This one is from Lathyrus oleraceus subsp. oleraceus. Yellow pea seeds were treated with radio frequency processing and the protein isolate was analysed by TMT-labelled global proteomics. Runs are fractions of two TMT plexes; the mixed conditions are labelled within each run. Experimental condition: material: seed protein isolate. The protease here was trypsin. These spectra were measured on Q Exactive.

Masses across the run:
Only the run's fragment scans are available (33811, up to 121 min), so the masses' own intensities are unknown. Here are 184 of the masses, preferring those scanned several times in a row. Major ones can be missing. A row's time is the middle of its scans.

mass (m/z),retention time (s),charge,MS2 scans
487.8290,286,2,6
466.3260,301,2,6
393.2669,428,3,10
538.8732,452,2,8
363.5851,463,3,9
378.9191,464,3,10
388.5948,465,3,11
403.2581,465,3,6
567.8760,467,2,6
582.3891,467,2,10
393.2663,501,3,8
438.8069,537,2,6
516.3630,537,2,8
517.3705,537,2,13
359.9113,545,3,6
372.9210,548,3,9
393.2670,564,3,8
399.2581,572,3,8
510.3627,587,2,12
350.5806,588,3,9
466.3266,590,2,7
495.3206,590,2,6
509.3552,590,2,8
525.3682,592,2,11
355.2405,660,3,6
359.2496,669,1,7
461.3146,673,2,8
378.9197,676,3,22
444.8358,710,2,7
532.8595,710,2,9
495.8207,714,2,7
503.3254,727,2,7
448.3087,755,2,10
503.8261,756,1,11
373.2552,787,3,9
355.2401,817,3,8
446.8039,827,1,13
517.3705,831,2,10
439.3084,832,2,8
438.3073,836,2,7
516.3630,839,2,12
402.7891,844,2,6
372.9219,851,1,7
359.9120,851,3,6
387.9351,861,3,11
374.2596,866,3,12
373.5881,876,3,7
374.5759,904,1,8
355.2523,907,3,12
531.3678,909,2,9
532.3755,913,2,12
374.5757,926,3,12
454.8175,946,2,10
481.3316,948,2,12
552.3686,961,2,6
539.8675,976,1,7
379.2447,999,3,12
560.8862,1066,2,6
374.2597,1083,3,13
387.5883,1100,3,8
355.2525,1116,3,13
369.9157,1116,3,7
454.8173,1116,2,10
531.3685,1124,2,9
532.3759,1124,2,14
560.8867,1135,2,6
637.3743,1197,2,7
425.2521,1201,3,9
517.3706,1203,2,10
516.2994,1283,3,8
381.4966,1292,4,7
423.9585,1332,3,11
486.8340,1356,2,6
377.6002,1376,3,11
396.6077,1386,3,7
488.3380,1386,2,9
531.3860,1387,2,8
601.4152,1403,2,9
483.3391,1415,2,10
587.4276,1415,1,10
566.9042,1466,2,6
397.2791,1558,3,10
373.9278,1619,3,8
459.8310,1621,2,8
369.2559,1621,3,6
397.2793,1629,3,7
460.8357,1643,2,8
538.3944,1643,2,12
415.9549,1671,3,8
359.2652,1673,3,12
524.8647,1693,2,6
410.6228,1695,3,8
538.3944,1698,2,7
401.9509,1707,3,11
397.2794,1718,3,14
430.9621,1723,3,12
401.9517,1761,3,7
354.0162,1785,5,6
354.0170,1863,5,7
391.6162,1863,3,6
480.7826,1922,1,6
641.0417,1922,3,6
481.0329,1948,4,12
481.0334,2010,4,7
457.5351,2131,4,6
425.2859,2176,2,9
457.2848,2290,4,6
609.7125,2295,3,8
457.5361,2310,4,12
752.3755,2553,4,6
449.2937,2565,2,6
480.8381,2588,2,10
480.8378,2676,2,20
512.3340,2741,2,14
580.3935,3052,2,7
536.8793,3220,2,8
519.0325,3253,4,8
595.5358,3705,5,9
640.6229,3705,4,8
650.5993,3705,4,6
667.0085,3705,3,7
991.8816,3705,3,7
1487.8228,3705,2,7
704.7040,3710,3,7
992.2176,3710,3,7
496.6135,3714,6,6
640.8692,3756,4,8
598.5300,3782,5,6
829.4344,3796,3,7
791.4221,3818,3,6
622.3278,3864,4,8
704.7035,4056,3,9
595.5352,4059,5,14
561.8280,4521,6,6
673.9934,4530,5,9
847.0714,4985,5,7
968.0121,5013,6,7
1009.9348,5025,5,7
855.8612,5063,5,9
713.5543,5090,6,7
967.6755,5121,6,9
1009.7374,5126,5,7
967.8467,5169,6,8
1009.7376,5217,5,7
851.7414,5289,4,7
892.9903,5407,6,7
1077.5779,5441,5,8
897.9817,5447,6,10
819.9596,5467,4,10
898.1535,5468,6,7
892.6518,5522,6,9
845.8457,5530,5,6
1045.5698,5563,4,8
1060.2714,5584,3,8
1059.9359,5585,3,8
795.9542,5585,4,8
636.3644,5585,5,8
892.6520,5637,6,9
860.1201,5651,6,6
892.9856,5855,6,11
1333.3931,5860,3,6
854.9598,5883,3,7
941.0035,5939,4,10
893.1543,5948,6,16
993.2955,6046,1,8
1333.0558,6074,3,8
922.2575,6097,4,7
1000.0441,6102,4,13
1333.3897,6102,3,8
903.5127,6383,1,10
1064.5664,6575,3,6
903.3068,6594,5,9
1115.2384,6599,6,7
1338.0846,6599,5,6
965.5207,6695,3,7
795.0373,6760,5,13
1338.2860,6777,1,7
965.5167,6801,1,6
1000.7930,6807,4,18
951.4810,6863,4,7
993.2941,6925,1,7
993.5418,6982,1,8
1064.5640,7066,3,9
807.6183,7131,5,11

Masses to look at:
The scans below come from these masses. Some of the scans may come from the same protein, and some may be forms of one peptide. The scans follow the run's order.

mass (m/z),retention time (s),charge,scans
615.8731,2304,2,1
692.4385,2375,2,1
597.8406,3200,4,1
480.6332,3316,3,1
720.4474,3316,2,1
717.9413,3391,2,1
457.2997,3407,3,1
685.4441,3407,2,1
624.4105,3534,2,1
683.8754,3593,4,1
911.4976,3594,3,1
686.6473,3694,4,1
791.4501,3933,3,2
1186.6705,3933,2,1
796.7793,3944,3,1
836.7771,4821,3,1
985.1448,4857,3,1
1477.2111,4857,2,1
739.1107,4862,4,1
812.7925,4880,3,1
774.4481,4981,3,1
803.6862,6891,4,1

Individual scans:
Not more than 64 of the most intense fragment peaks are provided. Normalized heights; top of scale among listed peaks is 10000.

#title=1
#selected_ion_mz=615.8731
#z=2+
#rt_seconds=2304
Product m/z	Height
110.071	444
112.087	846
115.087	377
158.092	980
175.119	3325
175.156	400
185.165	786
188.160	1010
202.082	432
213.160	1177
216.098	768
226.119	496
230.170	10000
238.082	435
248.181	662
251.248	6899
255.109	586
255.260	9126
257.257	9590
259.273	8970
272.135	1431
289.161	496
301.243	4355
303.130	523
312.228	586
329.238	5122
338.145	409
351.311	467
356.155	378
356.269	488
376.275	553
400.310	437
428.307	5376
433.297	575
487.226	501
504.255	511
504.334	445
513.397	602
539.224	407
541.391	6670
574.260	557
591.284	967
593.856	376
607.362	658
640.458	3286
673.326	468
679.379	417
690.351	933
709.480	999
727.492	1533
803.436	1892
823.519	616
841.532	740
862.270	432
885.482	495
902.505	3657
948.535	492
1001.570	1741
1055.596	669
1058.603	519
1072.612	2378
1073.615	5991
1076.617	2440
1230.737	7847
Putative peptide: [TMT6plex]-VVLVSNTNR
Posterior probability: 99%
Protein: Coiled-coil domain-containing protein (KIW84_050018, A0A9D5ABG0)
Peak labels:
112.087 → R-NH3 immonium
158.092 → y1-NH3
175.119 → y1
230.170 → tag ion
272.135 → y2-NH3
289.161 → y2
301.243 → a1
303.130 → SNT internal
312.228 → VLV internal
329.238 → b1
400.310 → a2
428.307 → b2
487.226 → y4-NH3
504.255 → y4
513.397 → a3
541.391 → b3
574.260 → y5-NH3
591.284 → y5
607.362 → prec-NH3^2+
640.458 → b4
673.326 → y6-NH3
690.351 → y6
709.480 → b5-H2O
727.492 → b5
803.436 → y7
823.519 → b6-H2O
841.532 → b6
885.482 → y8-NH3
902.505 → y8
1230.737 → prec

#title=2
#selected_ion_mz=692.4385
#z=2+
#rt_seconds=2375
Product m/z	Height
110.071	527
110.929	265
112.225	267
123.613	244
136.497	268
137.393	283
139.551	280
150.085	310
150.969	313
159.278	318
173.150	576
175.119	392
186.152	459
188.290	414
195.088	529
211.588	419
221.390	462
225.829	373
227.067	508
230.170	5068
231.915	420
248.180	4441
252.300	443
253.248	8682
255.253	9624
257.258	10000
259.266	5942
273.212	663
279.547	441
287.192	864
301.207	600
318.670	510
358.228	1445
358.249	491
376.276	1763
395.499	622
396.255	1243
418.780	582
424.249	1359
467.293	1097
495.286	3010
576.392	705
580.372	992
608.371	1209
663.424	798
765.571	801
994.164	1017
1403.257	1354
Putative peptide: [TMT6plex]-QHIISSIK[TMT6plex]
Posterior probability: 99%
Protein: Fe2OG dioxygenase domain-containing protein (KIW84_010197, A0A9D4YKJ6)
Peak labels:
110.071 → H immonium
230.170 → tag ion
358.228 → b1
376.276 → y1
467.293 → a2
495.286 → b2
576.392 → y3
580.372 → a3
608.371 → b3
663.424 → y4

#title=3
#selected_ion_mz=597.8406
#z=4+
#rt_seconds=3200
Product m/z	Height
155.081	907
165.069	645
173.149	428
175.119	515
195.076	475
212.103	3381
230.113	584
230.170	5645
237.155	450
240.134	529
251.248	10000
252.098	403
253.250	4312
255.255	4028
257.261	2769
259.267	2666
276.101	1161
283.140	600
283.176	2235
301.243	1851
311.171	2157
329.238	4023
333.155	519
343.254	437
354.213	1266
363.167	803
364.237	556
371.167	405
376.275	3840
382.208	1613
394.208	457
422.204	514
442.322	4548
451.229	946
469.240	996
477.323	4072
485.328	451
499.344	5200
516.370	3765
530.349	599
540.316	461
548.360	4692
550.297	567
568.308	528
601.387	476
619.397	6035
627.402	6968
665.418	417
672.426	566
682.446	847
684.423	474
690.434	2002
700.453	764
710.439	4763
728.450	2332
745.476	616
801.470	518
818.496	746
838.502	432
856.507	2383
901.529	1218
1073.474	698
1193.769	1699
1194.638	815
Putative peptide: [TMT6plex]-VLGQTQPGGVASVM[Oxidation]QAAATK[TMT6plex]
Posterior probability: 98%
Protein: SMP domain-containing protein (KIW84_065611, A0A9D4WHP1)
Peak labels:
155.081 → PG internal
212.103 → PGG internal
230.113 → QT internal
230.170 → tag ion
276.101 → M[Oxidation]Q internal
283.140 → QPG internal
301.243 → a1
311.171 → PGGV internal
329.238 → b1
376.275 → y1
382.208 → PGGVA internal
442.322 → b2
469.240 → PGGVAS internal
477.323 → y2
499.344 → b3
530.349 → y3-H2O
548.360 → y3
601.387 → y4-H2O
619.397 → y4
627.402 → b4
672.426 → y5-H2O
690.434 → y5
700.453 → a5
710.439 → b5-H2O
728.450 → b5
801.470 → y6-NH3
818.496 → y6
838.502 → b6-H2O
856.507 → b6
901.529 → y7-CH4SO

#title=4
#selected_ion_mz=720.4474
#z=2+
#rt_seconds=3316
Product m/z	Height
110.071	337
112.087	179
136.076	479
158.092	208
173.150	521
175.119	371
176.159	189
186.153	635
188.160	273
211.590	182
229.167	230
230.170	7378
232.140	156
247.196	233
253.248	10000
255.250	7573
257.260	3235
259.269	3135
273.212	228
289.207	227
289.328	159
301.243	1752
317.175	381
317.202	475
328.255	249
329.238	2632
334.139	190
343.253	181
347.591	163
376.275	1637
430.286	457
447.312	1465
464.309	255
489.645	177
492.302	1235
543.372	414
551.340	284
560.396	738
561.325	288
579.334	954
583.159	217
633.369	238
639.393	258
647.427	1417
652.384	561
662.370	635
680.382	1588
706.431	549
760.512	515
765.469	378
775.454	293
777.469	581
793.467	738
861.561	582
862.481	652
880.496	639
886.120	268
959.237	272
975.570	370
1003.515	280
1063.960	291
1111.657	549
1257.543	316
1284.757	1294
Putative peptide: [TMT6plex]-VYSTISLAK[TMT6plex]
Posterior probability: 99%
Protein: Eukaryotic translation initiation factor 3 subunit L (KIW84_050768, A0A9D5ACW5)
Peak labels:
136.076 → Y immonium
230.170 → tag ion
301.243 → a1
329.238 → b1
376.275 → y1
430.286 → y2-NH3
447.312 → y2
464.309 → a2
492.302 → b2
543.372 → y3-NH3
551.340 → a3
560.396 → y3
561.325 → b3-H2O
579.334 → b3
647.427 → y4
652.384 → a4
662.370 → b4-H2O
680.382 → b4
760.512 → y5
765.469 → a5
775.454 → b5-H2O
793.467 → b5
861.561 → y6
862.481 → b6-H2O
880.496 → b6
975.570 → b7-H2O
1111.657 → y8

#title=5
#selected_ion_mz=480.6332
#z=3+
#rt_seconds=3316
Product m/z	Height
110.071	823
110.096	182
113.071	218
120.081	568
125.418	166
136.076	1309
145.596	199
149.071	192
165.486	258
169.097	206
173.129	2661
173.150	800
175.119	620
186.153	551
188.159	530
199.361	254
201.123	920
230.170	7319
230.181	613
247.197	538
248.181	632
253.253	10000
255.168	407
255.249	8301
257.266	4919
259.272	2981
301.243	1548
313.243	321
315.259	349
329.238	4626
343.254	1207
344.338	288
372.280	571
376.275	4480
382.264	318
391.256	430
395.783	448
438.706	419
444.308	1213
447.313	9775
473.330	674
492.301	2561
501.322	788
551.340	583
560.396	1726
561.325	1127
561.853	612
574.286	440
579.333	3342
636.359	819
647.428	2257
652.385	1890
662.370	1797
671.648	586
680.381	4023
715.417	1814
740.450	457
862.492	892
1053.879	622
The same neutral mass as scan 4, in a different charge state and at about the same time. Recurring here: scan 4's b1, b2, b3, b4, y1, y2, y3 and y4.
Putative peptide: [TMT6plex]-VYSTISLAK[TMT6plex]
Posterior probability: 99%
Protein: Eukaryotic translation initiation factor 3 subunit L (KIW84_050768, A0A9D5ACW5)
Peak labels:
136.076 → Y immonium
173.129 → IS-CO internal
201.123 → IS internal
230.170 → tag ion
301.243 → a1
329.238 → b1
376.275 → y1
447.313 → y2
492.301 → b2
551.340 → a3
560.396 → y3
561.325 → b3-H2O
579.333 → b3
647.428 → y4
652.385 → a4
662.370 → b4-H2O
680.381 → b4
862.492 → b6-H2O

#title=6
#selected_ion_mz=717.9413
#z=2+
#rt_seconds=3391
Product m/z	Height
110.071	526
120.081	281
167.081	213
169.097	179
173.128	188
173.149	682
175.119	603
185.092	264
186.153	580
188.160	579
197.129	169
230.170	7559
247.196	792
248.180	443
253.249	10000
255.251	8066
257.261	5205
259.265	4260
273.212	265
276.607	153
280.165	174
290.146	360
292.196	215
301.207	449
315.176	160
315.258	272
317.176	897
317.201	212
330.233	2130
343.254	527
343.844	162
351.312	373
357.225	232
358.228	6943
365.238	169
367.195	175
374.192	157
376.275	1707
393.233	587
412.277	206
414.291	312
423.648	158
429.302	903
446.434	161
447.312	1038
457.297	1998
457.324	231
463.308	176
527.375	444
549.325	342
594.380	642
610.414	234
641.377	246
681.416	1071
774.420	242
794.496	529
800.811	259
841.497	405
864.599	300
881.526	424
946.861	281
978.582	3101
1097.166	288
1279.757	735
Putative peptide: [TMT6plex]-QVPSLSFAK[TMT6plex]
Posterior probability: 99%
Protein: Strictosidine synthase conserved region domain-containing protein (KIW84_043145, A0A9D4XEG1)
Peak labels:
120.081 → F immonium
230.170 → tag ion
330.233 → a1
358.228 → b1
376.275 → y1
429.302 → a2
447.312 → y2
457.297 → b2
594.380 → y3
641.377 → b4
681.416 → y4
794.496 → y5
841.497 → b6
881.526 → y6
978.582 → y7

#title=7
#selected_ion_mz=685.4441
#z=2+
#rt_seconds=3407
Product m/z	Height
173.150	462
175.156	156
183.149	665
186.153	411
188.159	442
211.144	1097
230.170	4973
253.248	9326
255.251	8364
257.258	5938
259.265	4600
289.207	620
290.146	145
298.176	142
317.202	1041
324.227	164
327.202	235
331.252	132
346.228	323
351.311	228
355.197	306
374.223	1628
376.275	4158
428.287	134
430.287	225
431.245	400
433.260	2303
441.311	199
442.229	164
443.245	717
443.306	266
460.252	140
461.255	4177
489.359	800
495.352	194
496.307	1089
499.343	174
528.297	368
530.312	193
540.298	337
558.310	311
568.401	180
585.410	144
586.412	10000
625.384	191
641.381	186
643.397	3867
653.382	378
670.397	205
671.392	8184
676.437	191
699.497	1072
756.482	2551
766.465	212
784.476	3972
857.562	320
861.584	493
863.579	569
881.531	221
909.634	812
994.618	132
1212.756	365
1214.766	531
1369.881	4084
Putative peptide: [TMT6plex]-SGSPLIPLK[TMT6plex]
Posterior probability: 99%
Protein: UspA domain-containing protein (KIW84_076603, A0A9D5A1D2)
Peak labels:
183.149 → PL-CO internal
211.144 → PL internal
230.170 → tag ion
289.207 → a1
298.176 → SPL internal
317.202 → b1
324.227 → PLI internal
346.228 → a2
355.197 → GSPL internal
374.223 → b2
376.275 → y1
433.260 → a3
443.245 → b3-H2O
461.255 → b3
489.359 → y2
530.312 → a4
540.298 → b4-H2O
558.310 → b4
568.401 → y3-H2O
586.412 → y3
643.397 → a5
653.382 → b5-H2O
671.392 → b5
676.437 → prec-H2O^2+
699.497 → y4
756.482 → a6
766.465 → b6-H2O
784.476 → b6
881.531 → b7
909.634 → y6
994.618 → b8
1369.881 → prec

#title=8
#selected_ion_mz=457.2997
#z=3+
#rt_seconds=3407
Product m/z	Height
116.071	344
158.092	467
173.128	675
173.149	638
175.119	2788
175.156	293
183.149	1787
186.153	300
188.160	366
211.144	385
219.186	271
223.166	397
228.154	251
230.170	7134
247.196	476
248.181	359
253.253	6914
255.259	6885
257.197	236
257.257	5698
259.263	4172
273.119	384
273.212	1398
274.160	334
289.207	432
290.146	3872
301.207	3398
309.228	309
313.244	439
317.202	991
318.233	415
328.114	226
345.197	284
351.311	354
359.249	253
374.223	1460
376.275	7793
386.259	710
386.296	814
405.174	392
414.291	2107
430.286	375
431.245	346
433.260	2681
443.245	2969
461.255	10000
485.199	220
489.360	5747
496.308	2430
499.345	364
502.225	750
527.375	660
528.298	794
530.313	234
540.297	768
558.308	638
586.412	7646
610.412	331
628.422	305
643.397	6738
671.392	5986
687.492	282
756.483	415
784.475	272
Same neutral mass as scan 7, at another charge and at about the same time. Recurring here: scan 7's b2, b3, b4, b5, b6, y1, y2 and y3.
Putative peptide: [TMT6plex]-SGSPLIPLK[TMT6plex]
Posterior probability: 99%
Protein: UspA domain-containing protein (KIW84_076603, A0A9D5A1D2)
Peak labels:
183.149 → PL-CO internal
211.144 → PL internal
230.170 → tag ion
289.207 → a1
317.202 → b1
359.249 → y1-NH3
374.223 → b2
376.275 → y1
433.260 → a3
443.245 → b3-H2O
461.255 → b3
489.360 → y2
530.313 → a4
540.297 → b4-H2O
558.308 → b4
586.412 → y3
643.397 → a5
671.392 → b5
756.483 → a6
784.475 → b6

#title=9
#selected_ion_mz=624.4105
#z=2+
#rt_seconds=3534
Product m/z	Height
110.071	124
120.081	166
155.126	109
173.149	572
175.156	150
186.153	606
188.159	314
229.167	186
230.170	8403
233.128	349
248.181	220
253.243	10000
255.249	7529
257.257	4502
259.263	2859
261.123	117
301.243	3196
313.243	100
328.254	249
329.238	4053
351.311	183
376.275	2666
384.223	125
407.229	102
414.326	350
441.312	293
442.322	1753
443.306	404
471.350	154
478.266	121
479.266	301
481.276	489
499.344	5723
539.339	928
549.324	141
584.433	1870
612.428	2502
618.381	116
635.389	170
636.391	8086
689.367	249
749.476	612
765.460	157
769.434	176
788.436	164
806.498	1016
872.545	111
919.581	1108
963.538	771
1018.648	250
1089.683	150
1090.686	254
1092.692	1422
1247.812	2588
Putative peptide: [TMT6plex]-VLGLPYK[TMT6plex]
Posterior probability: 99%
Protein: Serpin domain-containing protein (KIW84_051541, A0A9D4WMC9)
Peak labels:
230.170 → tag ion
233.128 → PY-CO internal
261.123 → PY internal
301.243 → a1
329.238 → b1
376.275 → y1
414.326 → a2
442.322 → b2
471.350 → a3
499.344 → b3
539.339 → y2
584.433 → a4
612.428 → b4
618.381 → y3-H2O
636.391 → y3
749.476 → y4
806.498 → y5
872.545 → b6
919.581 → y6
1247.812 → prec

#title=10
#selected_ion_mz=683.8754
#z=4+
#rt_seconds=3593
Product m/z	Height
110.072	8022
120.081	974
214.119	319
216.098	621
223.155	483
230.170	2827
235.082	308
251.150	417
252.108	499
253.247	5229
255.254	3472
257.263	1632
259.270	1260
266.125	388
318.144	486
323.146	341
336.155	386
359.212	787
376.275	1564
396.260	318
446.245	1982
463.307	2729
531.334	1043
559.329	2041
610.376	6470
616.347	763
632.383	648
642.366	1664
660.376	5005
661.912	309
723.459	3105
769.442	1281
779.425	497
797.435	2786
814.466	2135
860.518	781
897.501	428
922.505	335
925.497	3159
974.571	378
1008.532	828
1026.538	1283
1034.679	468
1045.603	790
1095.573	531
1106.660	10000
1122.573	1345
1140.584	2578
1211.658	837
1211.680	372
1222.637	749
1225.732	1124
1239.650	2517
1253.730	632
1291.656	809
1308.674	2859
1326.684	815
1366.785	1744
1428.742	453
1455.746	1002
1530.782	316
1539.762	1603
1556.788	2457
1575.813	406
Putative peptide: [TMT6plex]-ESITHQTNVSFTIANHLFSK[TMT6plex]
Posterior probability: 99%
Protein: Serpin domain-containing protein (KIW84_051541, A0A9D4WMC9)
Peak labels:
110.072 → H immonium
120.081 → F immonium
214.119 → NV internal
216.098 → TN internal
223.155 → y2-H2O^2+
230.170 → tag ion
251.150 → HL internal
252.108 → NH internal
266.125 → HQ internal
318.144 → SFT-H2O internal
323.146 → ANH internal
336.155 → SFT internal
359.212 → b1
376.275 → y1
446.245 → b2
463.307 → y2
531.334 → a3
559.329 → b3
610.376 → y3
632.383 → a4
642.366 → b4-H2O
660.376 → b4
723.459 → y4
769.442 → a5
779.425 → b5-H2O
797.435 → b5
860.518 → y5
897.501 → a6
925.497 → b6
1008.532 → b7-H2O
1026.538 → b7
1045.603 → y7
1122.573 → b8-H2O
1140.584 → b8
1211.658 → a9
1239.650 → b9
1308.674 → b10-H2O
1326.684 → b10
1455.746 → b11-H2O
1556.788 → b12-H2O

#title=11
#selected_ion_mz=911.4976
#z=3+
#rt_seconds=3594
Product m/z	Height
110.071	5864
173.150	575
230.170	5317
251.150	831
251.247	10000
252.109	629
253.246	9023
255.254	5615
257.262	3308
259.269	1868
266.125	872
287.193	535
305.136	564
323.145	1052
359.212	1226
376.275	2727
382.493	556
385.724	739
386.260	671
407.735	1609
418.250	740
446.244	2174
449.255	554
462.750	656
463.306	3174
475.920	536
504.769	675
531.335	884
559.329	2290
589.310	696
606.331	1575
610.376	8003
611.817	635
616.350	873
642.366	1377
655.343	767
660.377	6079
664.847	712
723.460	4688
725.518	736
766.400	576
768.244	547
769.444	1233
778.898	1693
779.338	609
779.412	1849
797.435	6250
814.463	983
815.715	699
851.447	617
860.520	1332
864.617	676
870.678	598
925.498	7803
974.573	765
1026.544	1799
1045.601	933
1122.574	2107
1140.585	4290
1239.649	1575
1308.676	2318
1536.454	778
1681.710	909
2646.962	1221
Same neutral mass as scan 10, in a different charge state and at about the same time. The peaks in common include that scan's b8, b9, y1, y2, y3, y4, y5 and y7.
Putative peptide: [TMT6plex]-ESITHQTNVSFTIANHLFSK[TMT6plex]
Posterior probability: 99%
Protein: Serpin domain-containing protein (KIW84_051541, A0A9D4WMC9)
Peak labels:
110.071 → H immonium
230.170 → tag ion
251.150 → HL internal
252.109 → NH internal
266.125 → HQ internal
323.145 → ANH internal
359.212 → b1
376.275 → y1
418.250 → a2
446.244 → b2
463.306 → y2
504.769 → b7-H2O^2+
531.335 → a3
559.329 → b3
610.376 → y3
611.817 → b9-NH3^2+
642.366 → b4-H2O
660.377 → b4
723.460 → y4
769.444 → a5
778.898 → b12-H2O^2+
797.435 → b5
860.520 → y5
925.498 → b6
974.573 → y6
1026.544 → b7
1045.601 → y7
1122.574 → b8-H2O
1140.585 → b8
1239.649 → b9
1308.676 → b10-H2O

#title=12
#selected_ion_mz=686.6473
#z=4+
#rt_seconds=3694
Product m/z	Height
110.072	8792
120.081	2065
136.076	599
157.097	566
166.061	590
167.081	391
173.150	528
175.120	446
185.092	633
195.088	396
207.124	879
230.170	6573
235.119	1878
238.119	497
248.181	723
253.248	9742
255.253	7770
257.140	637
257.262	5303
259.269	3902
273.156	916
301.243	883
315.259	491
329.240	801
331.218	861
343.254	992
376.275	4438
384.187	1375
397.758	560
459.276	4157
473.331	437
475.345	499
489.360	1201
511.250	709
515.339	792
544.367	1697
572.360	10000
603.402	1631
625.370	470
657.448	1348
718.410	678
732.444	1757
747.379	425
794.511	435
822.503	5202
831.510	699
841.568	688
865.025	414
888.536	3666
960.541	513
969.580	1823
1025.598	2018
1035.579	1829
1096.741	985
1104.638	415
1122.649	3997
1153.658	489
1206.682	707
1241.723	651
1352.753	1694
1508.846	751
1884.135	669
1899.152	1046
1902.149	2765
Putative peptide: [TMT6plex]-TQLIHFPSAQVGLPHGVENIK[TMT6plex]
Posterior probability: 99%
Protein: Soyasapogenol B glucuronide galactosyltransferase (KIW84_034063, A0A9D4XXG2)
Peak labels:
110.072 → H immonium
120.081 → F immonium
157.097 → VG internal
167.081 → PS-H2O internal
185.092 → PS internal
195.088 → HG internal
207.124 → PH-CO internal
230.170 → tag ion
235.119 → PH internal
331.218 → b1
376.275 → y1
384.187 → PSAQ internal
459.276 → b2
489.360 → y2
544.367 → a3
572.360 → b3
603.402 → y3
732.444 → y4
794.511 → a5
822.503 → b5
831.510 → y5
888.536 → y6
969.580 → b6
1025.598 → y7
1104.638 → y8-H2O
1122.649 → y8
1153.658 → b8
1206.682 → b9-H2O
1352.753 → b10
1508.846 → b12
Apparently also in the isolation window: [TMT6plex]-VNQFIEVRPGIVVK[TMT6plex], charge 3, m/z 686.09; its peaks: y2 475.345, b4 718.410, y6 841.568, b6 960.541, y8 1096.741

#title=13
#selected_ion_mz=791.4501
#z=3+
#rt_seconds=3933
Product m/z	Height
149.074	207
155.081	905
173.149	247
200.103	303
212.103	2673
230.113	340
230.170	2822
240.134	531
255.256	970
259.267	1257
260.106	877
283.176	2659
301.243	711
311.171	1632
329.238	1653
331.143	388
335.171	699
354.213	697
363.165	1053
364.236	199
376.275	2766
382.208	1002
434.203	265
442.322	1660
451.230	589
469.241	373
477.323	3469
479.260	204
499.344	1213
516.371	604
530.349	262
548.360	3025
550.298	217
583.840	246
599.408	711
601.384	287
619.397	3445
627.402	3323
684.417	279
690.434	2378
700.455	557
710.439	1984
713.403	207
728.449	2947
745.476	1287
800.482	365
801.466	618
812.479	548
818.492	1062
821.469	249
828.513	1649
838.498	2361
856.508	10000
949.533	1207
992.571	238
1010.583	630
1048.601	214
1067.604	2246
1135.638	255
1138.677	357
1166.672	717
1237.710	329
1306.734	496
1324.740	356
Against scan 3, the neutral mass is about 16.00 Da lighter. The peaks in common include that scan's b5, b6, y1, y2, y3, y4, y5 and y6.
Putative peptide: [TMT6plex]-VLGQTQPGGVASVMQAAATK[TMT6plex]
Posterior probability: 99%
Protein: SMP domain-containing protein (KIW84_065611, A0A9D4WHP1)
Peak labels:
155.081 → PG internal
200.103 → QA internal
212.103 → PGG internal
230.113 → QT internal
230.170 → tag ion
260.106 → MQ internal
301.243 → a1
311.171 → PGGV internal
329.238 → b1
331.143 → MQA internal
376.275 → y1
382.208 → PGGVA internal
442.322 → b2
469.241 → PGGVAS internal
477.323 → y2
499.344 → b3
530.349 → y3-H2O
548.360 → y3
599.408 → a4
601.384 → y4-H2O
619.397 → y4
627.402 → b4
690.434 → y5
700.455 → a5
710.439 → b5-H2O
728.449 → b5
800.482 → y6-H2O
801.466 → y6-NH3
818.492 → y6
828.513 → a6
838.498 → b6-H2O
856.508 → b6
949.533 → y7
992.571 → b8-H2O
1010.583 → b8
1048.601 → y8
1067.604 → b9
1135.638 → y9
1138.677 → a10
1166.672 → b10
1237.710 → b11
1306.734 → b12-H2O
1324.740 → b12

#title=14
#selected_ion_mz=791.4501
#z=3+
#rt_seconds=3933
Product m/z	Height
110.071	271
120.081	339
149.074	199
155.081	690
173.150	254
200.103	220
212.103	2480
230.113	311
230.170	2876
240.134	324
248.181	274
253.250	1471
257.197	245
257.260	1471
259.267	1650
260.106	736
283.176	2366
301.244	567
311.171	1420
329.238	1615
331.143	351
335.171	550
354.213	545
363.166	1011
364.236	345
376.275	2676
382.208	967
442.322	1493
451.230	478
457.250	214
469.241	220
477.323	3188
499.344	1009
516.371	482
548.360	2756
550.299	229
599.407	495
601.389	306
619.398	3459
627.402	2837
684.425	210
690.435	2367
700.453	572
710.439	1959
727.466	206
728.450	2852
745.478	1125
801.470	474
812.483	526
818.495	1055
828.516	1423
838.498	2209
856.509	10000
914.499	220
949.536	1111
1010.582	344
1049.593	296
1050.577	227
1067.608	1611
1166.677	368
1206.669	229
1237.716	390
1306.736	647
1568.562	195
The same precursor as scan 13 and at about the same time. The peaks in common include that scan's b11, y1, y2, y3, y4, y5, y6 and y7.
Putative peptide: [TMT6plex]-VLGQTQPGGVASVMQAAATK[TMT6plex]
Posterior probability: 99%
Protein: SMP domain-containing protein (KIW84_065611, A0A9D4WHP1)
Peak labels:
155.081 → PG internal
200.103 → QA internal
212.103 → PGG internal
230.113 → QT internal
230.170 → tag ion
260.106 → MQ internal
301.244 → a1
311.171 → PGGV internal
329.238 → b1
331.143 → MQA internal
376.275 → y1
382.208 → PGGVA internal
442.322 → b2
469.241 → PGGVAS internal
477.323 → y2
499.344 → b3
548.360 → y3
599.407 → a4
601.389 → y4-H2O
619.398 → y4
627.402 → b4
690.435 → y5
700.453 → a5
710.439 → b5-H2O
728.450 → b5
801.470 → y6-NH3
818.495 → y6
828.516 → a6
838.498 → b6-H2O
856.509 → b6
949.536 → y7
1010.582 → b8
1049.593 → b9-H2O
1050.577 → b9-NH3
1067.608 → b9
1166.677 → b10
1206.669 → y10
1237.716 → b11
1306.736 → b12-H2O

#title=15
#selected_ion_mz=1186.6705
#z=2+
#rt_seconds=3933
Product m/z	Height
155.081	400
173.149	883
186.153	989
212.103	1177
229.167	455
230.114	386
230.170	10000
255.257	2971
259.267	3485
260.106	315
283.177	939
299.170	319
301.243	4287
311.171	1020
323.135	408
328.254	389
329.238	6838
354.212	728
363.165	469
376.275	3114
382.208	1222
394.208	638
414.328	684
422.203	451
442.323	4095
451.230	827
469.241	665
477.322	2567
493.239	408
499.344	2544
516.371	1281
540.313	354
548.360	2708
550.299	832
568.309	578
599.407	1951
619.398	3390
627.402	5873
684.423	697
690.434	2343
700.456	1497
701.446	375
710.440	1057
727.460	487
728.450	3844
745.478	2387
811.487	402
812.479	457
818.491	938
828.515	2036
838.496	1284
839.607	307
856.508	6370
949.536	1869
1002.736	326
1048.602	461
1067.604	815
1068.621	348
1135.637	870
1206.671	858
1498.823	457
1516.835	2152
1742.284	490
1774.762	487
The same neutral mass as scan 13, in a different charge state and at about the same time. Shared peaks include scan 13's y2, y3, y4, y5, y6, y7, y8 and y9.
Putative peptide: [TMT6plex]-VLGQTQPGGVASVMQAAATK[TMT6plex]
Posterior probability: 99%
Protein: SMP domain-containing protein (KIW84_065611, A0A9D4WHP1)
Peak labels:
155.081 → PG internal
212.103 → PGG internal
230.114 → QT internal
230.170 → tag ion
260.106 → MQ internal
299.170 → LGQ internal
301.243 → a1
311.171 → PGGV internal
329.238 → b1
376.275 → y1
382.208 → PGGVA internal
414.328 → a2
442.323 → b2
469.241 → PGGVAS internal
477.322 → y2
499.344 → b3
548.360 → y3
599.407 → a4
619.398 → y4
627.402 → b4
690.434 → y5
700.456 → a5
710.440 → b5-H2O
728.450 → b5
818.491 → y6
828.515 → a6
838.496 → b6-H2O
856.508 → b6
949.536 → y7
1048.602 → y8
1067.604 → b9
1135.637 → y9
1206.671 → y10
1498.823 → y14-H2O
1516.835 → y14

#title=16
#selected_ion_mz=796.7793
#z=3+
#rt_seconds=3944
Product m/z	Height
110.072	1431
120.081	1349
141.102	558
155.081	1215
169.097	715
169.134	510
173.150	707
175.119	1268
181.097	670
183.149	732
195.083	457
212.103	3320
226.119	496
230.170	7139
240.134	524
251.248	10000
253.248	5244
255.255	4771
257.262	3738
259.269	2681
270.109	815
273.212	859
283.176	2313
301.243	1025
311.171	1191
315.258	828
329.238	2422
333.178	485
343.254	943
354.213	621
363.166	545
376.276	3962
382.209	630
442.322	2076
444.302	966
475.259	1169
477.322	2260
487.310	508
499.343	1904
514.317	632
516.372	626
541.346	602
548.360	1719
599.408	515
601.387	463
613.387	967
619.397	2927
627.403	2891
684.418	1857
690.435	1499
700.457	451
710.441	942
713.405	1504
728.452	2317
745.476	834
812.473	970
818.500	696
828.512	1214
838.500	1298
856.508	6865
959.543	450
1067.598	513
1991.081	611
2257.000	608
The same neutral mass as scan 3, at another charge, but 12 min later. Recurring here: that scan's b5, b6, y1, y2, y3, y4, y5 and y6.
Putative peptide: [TMT6plex]-VLGQTQPGGVASVM[Oxidation]QAAATK[TMT6plex]
Posterior probability: 99%
Protein: SMP domain-containing protein (KIW84_065611, A0A9D4WHP1)
Peak labels:
212.103 → PGG internal
230.170 → tag ion
301.243 → a1
311.171 → PGGV internal
329.238 → b1
376.276 → y1
382.209 → PGGVA internal
442.322 → b2
477.322 → y2
499.343 → b3
548.360 → y3
599.408 → a4
601.387 → y4-H2O
619.397 → y4
627.403 → b4
690.435 → y5
700.457 → a5
710.441 → b5-H2O
728.452 → b5
818.500 → y6
828.512 → a6
838.500 → b6-H2O
856.508 → b6
1067.598 → b9

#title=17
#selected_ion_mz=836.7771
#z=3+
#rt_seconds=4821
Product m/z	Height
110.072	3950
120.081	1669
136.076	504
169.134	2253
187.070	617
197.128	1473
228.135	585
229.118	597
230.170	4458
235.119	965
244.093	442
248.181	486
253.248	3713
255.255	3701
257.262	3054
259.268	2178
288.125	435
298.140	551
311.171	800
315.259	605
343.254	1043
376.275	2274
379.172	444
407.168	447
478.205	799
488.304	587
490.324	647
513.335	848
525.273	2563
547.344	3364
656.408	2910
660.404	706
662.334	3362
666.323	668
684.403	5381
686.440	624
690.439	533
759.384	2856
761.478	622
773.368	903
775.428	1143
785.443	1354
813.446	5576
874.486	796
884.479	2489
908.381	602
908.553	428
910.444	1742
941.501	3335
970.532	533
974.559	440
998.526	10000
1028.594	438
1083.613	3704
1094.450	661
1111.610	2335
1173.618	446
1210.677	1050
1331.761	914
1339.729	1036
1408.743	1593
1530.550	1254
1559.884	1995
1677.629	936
Putative peptide: [+229.1629]-MVDSLVGQNLC[+45.9877]VSNIFHK[+229.1629]
Posterior probability: 90%
Protein: Serpin domain-containing protein (KIW84_051541, A0A9D4WMC9)
Peak labels:
110.072 → H immonium
120.081 → F immonium
230.170 → tag ion
376.275 → y1
513.335 → y2
660.404 → y3
662.334 → b4
775.428 → b5
874.486 → b6
974.559 → y6
1173.618 → b9

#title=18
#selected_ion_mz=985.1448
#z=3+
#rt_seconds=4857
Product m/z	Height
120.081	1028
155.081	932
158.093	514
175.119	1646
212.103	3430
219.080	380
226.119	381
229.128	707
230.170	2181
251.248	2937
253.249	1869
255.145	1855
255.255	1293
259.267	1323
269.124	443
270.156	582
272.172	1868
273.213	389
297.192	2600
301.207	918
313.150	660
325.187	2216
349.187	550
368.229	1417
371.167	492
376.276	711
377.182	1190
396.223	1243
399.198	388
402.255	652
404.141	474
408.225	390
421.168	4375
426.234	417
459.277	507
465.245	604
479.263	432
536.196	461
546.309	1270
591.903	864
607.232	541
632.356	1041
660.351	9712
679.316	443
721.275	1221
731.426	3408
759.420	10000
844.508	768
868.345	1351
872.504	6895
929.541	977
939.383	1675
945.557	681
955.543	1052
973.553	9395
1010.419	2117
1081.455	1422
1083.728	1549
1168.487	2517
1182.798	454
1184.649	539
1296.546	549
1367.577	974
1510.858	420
Putative peptide: [+229.1629]-ATGSNVITPGGLASMAQSAAAFNADC[+45.9877]PR
Posterior probability: 90%
Protein: SMP domain-containing protein (KIW84_065611, A0A9D4WHP1)
Peak labels:
120.081 → F immonium
155.081 → PG internal
158.093 → y1-NH3
175.119 → y1
212.103 → PGG internal
219.080 → SM internal
230.170 → tag ion
255.145 → y2-NH3
272.172 → y2
273.213 → a1
301.207 → b1
313.150 → TPGG internal
325.187 → PGGL internal
396.223 → PGGLA internal
402.255 → b2
404.141 → y3-NH3
421.168 → y3
459.277 → b3
536.196 → y4
546.309 → b4
607.232 → y5
632.356 → a5
660.351 → b5
721.275 → y6
731.426 → a6
759.420 → b6
844.508 → a7
868.345 → y7
872.504 → b7
939.383 → y8
945.557 → a8
955.543 → b8-H2O
973.553 → b8
1010.419 → y9
1081.455 → y10
1168.487 → y11
1184.649 → b11
1296.546 → y12
1367.577 → y13

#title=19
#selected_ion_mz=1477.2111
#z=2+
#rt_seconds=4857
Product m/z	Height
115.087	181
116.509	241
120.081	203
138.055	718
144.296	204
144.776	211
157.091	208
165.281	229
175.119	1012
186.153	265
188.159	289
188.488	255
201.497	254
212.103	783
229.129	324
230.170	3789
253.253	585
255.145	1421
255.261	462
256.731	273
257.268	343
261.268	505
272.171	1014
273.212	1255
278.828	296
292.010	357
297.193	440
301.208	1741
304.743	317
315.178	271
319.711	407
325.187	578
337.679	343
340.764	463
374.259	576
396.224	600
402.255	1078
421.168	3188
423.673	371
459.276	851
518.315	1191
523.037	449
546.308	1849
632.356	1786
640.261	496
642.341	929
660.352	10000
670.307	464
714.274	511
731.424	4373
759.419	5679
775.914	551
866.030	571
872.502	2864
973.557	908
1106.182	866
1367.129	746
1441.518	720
Same neutral mass as scan 18, at another charge and at about the same time. Recurring here: scan 18's b4, b5, b6, b7, b8, y1, y2 and y3.
Putative peptide: [+229.1629]-ATGSNVITPGGLASMAQSAAAFNADC[+45.9877]PR
Posterior probability: 90%
Protein: SMP domain-containing protein (KIW84_065611, A0A9D4WHP1)
Peak labels:
120.081 → F immonium
175.119 → y1
212.103 → PGG internal
230.170 → tag ion
255.145 → y2-NH3
272.171 → y2
273.212 → a1
301.208 → b1
325.187 → PGGL internal
374.259 → a2
396.224 → PGGLA internal
402.255 → b2
421.168 → y3
459.276 → b3
518.315 → a4
546.308 → b4
632.356 → a5
642.341 → b5-H2O
660.352 → b5
731.424 → a6
759.419 → b6
872.502 → b7
973.557 → b8

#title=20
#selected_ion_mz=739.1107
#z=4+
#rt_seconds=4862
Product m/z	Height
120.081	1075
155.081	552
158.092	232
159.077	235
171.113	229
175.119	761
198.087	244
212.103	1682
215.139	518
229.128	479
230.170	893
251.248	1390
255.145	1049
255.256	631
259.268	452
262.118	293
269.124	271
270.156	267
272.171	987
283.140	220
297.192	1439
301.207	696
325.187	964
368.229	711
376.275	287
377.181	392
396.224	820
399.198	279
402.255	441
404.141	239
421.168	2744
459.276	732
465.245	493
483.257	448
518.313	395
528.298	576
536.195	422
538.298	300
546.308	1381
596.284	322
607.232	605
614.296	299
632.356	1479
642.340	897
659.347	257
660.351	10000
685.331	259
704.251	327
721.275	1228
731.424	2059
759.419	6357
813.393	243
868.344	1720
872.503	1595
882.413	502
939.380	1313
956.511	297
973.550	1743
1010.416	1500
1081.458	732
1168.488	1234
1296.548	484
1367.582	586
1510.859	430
Same neutral mass as scan 18, in a different charge state and at about the same time. The peaks in common include scan 18's y6, y7, y8, y9, y10, y11, y12 and y13.
Putative peptide: [+229.1629]-ATGSNVITPGGLASMAQSAAAFNADC[+45.9877]PR
Posterior probability: 90%
Protein: SMP domain-containing protein (KIW84_065611, A0A9D4WHP1)
Peak labels:
120.081 → F immonium
155.081 → PG internal
158.092 → y1-NH3
159.077 → TG internal
171.113 → GL internal
175.119 → y1
212.103 → PGG internal
215.139 → IT internal
230.170 → tag ion
255.145 → y2-NH3
262.118 → FN internal
272.171 → y2
301.207 → b1
325.187 → PGGL internal
396.224 → PGGLA internal
402.255 → b2
404.141 → y3-NH3
421.168 → y3
459.276 → b3
483.257 → PGGLAS internal
518.313 → a4
528.298 → b4-H2O
536.195 → y4
546.308 → b4
607.232 → y5
632.356 → a5
642.340 → b5-H2O
660.351 → b5
704.251 → y6-NH3
721.275 → y6
731.424 → a6
759.419 → b6
868.344 → y7
872.503 → b7
939.380 → y8
973.550 → b8
1010.416 → y9
1081.458 → y10
1168.488 → y11
1296.548 → y12
1367.582 → y13

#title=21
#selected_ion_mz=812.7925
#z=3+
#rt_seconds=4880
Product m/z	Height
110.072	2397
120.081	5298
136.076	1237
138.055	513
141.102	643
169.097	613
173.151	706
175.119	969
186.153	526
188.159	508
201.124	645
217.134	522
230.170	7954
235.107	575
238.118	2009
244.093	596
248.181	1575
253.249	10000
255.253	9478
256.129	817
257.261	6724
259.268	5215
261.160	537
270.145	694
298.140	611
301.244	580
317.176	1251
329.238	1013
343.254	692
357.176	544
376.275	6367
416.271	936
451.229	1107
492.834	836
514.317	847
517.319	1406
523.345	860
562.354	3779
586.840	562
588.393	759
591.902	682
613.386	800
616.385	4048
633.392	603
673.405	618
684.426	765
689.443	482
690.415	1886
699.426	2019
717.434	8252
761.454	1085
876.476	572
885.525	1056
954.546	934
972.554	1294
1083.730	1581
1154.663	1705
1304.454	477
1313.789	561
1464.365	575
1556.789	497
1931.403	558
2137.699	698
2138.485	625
Putative peptide: [TMT6plex]-VSTVTPASISFLQDAGAWK[TMT6plex]
Posterior probability: 99%
Protein: Ubiquinone biosynthesis monooxygenase COQ6, mitochondrial (COQ6, A0A9D4XZE3)
Peak labels:
120.081 → F immonium
230.170 → tag ion
238.118 → PAS-H2O internal
244.093 → DAG internal
256.129 → PAS internal
270.145 → TPA internal
301.244 → a1
329.238 → b1
357.176 → LQD internal
376.275 → y1
416.271 → b2
517.319 → b3
562.354 → y2
588.393 → a4
616.385 → b4
633.392 → y3
689.443 → a5
690.415 → y4
699.426 → b5-H2O
717.434 → b5
761.454 → y5
876.476 → y6
885.525 → b7
954.546 → b8-H2O
972.554 → b8
1154.663 → b10-H2O

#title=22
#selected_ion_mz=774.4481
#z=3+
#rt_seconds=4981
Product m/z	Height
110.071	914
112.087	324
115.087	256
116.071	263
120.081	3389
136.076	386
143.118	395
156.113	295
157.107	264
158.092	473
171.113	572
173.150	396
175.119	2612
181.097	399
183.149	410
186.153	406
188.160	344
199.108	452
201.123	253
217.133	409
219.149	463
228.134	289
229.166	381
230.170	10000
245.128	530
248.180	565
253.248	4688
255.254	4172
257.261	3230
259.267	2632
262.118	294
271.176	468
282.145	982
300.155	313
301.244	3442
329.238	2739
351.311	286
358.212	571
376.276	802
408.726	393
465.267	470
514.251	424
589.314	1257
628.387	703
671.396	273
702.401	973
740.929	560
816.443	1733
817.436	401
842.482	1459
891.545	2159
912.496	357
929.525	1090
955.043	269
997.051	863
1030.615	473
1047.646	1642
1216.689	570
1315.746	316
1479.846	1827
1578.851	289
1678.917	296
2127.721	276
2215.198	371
Putative peptide: [TMT6plex]-VPTTVDFVADRPFLFVIR
Posterior probability: 90%
Protein: Serpin domain-containing protein (KIW84_051541, A0A9D4WMC9)
Peak labels:
112.087 → R-NH3 immonium
120.081 → F immonium
157.107 → y1-H2O
158.092 → y1-NH3
175.119 → y1
230.170 → tag ion
271.176 → y2-NH3
282.145 → PTT-H2O internal
300.155 → PTT internal
301.244 → a1
329.238 → b1
358.212 → PFL internal
514.251 → PTTVD internal
628.387 → b4
842.482 → b6
891.545 → y7
997.051 → y17^2+
1030.615 → y8-NH3
1047.646 → y8
1216.689 → y10-NH3
1315.746 → y11-NH3
1479.846 → y12

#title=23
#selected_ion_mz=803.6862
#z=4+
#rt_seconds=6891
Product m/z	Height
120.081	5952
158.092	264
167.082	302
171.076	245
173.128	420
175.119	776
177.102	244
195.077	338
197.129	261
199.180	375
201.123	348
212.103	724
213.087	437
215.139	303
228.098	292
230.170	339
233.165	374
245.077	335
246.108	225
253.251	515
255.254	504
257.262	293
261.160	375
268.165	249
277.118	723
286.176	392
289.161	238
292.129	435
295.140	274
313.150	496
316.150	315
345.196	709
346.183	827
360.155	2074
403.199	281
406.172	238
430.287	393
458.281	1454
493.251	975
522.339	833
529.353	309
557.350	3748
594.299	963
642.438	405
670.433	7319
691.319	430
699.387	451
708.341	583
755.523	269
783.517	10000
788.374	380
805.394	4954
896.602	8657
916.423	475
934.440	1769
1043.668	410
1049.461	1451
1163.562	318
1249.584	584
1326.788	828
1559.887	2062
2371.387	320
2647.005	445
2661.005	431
Putative peptide: [TMT6plex]-DLVLLLFETALLTSGFSLDEPNTFGNR
Posterior probability: 99%
Protein: Histidine kinase/HSP90-like ATPase domain-containing protein (KIW84_054678, A0A9D5AIS4)
Peak labels:
120.081 → F immonium
158.092 → y1-NH3
173.128 → SL-CO internal
175.119 → y1
197.129 → LT-H2O internal
201.123 → SL internal
212.103 → PN internal
215.139 → LT internal
228.098 → TSG-H2O internal
230.170 → tag ion
233.165 → LF-CO internal
245.077 → DE internal
246.108 → TSG internal
261.160 → LF internal
268.165 → TAL-H2O internal
277.118 → FE internal
286.176 → TAL internal
289.161 → y2
292.129 → SGF internal
295.140 → PNT-H2O internal
313.150 → PNT internal
316.150 → SLD internal
345.196 → b1
346.183 → y3
403.199 → y7^2+
430.287 → a2
458.281 → b2
493.251 → y4
529.353 → a3
557.350 → b3
594.299 → y5
642.438 → a4
670.433 → b4
691.319 → y6-NH3
708.341 → y6
755.523 → a5
783.517 → b5
788.374 → y7-NH3
805.394 → y7
896.602 → b6
916.423 → y8-H2O
934.440 → y8
1043.668 → b7
1049.461 → y9
1249.584 → y11
1326.788 → b10-H2O

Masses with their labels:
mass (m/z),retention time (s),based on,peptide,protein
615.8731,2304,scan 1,[TMT6plex]-VVLVSNTNR,Coiled-coil domain-containing protein (A0A9D5ABG0)
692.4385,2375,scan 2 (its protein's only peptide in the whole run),[TMT6plex]-QHIISSIK[TMT6plex],Fe2OG dioxygenase domain-containing protein (A0A9D4YKJ6) (rests on one peptide)
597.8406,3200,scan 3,[TMT6plex]-VLGQTQPGGVASVM[Oxidation]QAAATK[TMT6plex],SMP domain-containing protein (A0A9D4WHP1)
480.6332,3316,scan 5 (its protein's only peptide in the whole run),[TMT6plex]-VYSTISLAK[TMT6plex],Eukaryotic translation initiation factor 3 subunit L (A0A9D5ACW5) (rests on one peptide)
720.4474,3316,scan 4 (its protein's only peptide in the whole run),[TMT6plex]-VYSTISLAK[TMT6plex],Eukaryotic translation initiation factor 3 subunit L (A0A9D5ACW5) (rests on one peptide)
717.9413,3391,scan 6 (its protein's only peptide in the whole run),[TMT6plex]-QVPSLSFAK[TMT6plex],Strictosidine synthase conserved region domain-containing protein (A0A9D4XEG1) (rests on one peptide)
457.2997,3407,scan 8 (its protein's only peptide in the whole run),[TMT6plex]-SGSPLIPLK[TMT6plex],UspA domain-containing protein (A0A9D5A1D2) (rests on one peptide)
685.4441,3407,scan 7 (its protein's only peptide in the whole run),[TMT6plex]-SGSPLIPLK[TMT6plex],UspA domain-containing protein (A0A9D5A1D2) (rests on one peptide)
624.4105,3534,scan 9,[TMT6plex]-VLGLPYK[TMT6plex],Serpin domain-containing protein (A0A9D4WMC9)
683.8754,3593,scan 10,[TMT6plex]-ESITHQTNVSFTIANHLFSK[TMT6plex],Serpin domain-containing protein (A0A9D4WMC9)
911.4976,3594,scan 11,[TMT6plex]-ESITHQTNVSFTIANHLFSK[TMT6plex],Serpin domain-containing protein (A0A9D4WMC9)
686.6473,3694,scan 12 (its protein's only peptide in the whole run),[TMT6plex]-TQLIHFPSAQVGLPHGVENIK[TMT6plex],Soyasapogenol B glucuronide galactosyltransferase (A0A9D4XXG2) (rests on one peptide)
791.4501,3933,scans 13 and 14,[TMT6plex]-VLGQTQPGGVASVMQAAATK[TMT6plex],SMP domain-containing protein (A0A9D4WHP1)
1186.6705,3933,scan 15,[TMT6plex]-VLGQTQPGGVASVMQAAATK[TMT6plex],SMP domain-containing protein (A0A9D4WHP1)
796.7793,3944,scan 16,[TMT6plex]-VLGQTQPGGVASVM[Oxidation]QAAATK[TMT6plex],SMP domain-containing protein (A0A9D4WHP1)
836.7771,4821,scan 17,[+229.1629]-MVDSLVGQNLC[+45.9877]VSNIFHK[+229.1629],Serpin domain-containing protein (A0A9D4WMC9)
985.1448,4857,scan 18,[+229.1629]-ATGSNVITPGGLASMAQSAAAFNADC[+45.9877]PR,SMP domain-containing protein (A0A9D4WHP1)
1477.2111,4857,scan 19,[+229.1629]-ATGSNVITPGGLASMAQSAAAFNADC[+45.9877]PR,SMP domain-containing protein (A0A9D4WHP1)
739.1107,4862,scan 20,[+229.1629]-ATGSNVITPGGLASMAQSAAAFNADC[+45.9877]PR,SMP domain-containing protein (A0A9D4WHP1)
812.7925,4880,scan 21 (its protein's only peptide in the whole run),[TMT6plex]-VSTVTPASISFLQDAGAWK[TMT6plex],COQ6 (rests on one peptide)
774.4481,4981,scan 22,[TMT6plex]-VPTTVDFVADRPFLFVIR,Serpin domain-containing protein (A0A9D4WMC9)
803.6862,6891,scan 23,[TMT6plex]-DLVLLLFETALLTSGFSLDEPNTFGNR,Histidine kinase/HSP90-like ATPase domain-containing protein (A0A9D5AIS4)

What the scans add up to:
- Scans 3, 13, 14, 15, 16, 18, 19 and 20: 2 peptides of SMP domain-containing protein (KIW84_065611, A0A9D4WHP1). These scans cover residues 47-66 and 164-191 of its 259 residues.
- Scans 9, 10, 11, 17 and 22: 4 peptides of Serpin domain-containing protein (KIW84_051541, A0A9D4WMC9). These scans cover residues 5-24, 221-227, 310-327 and 354-371 of its 390 residues.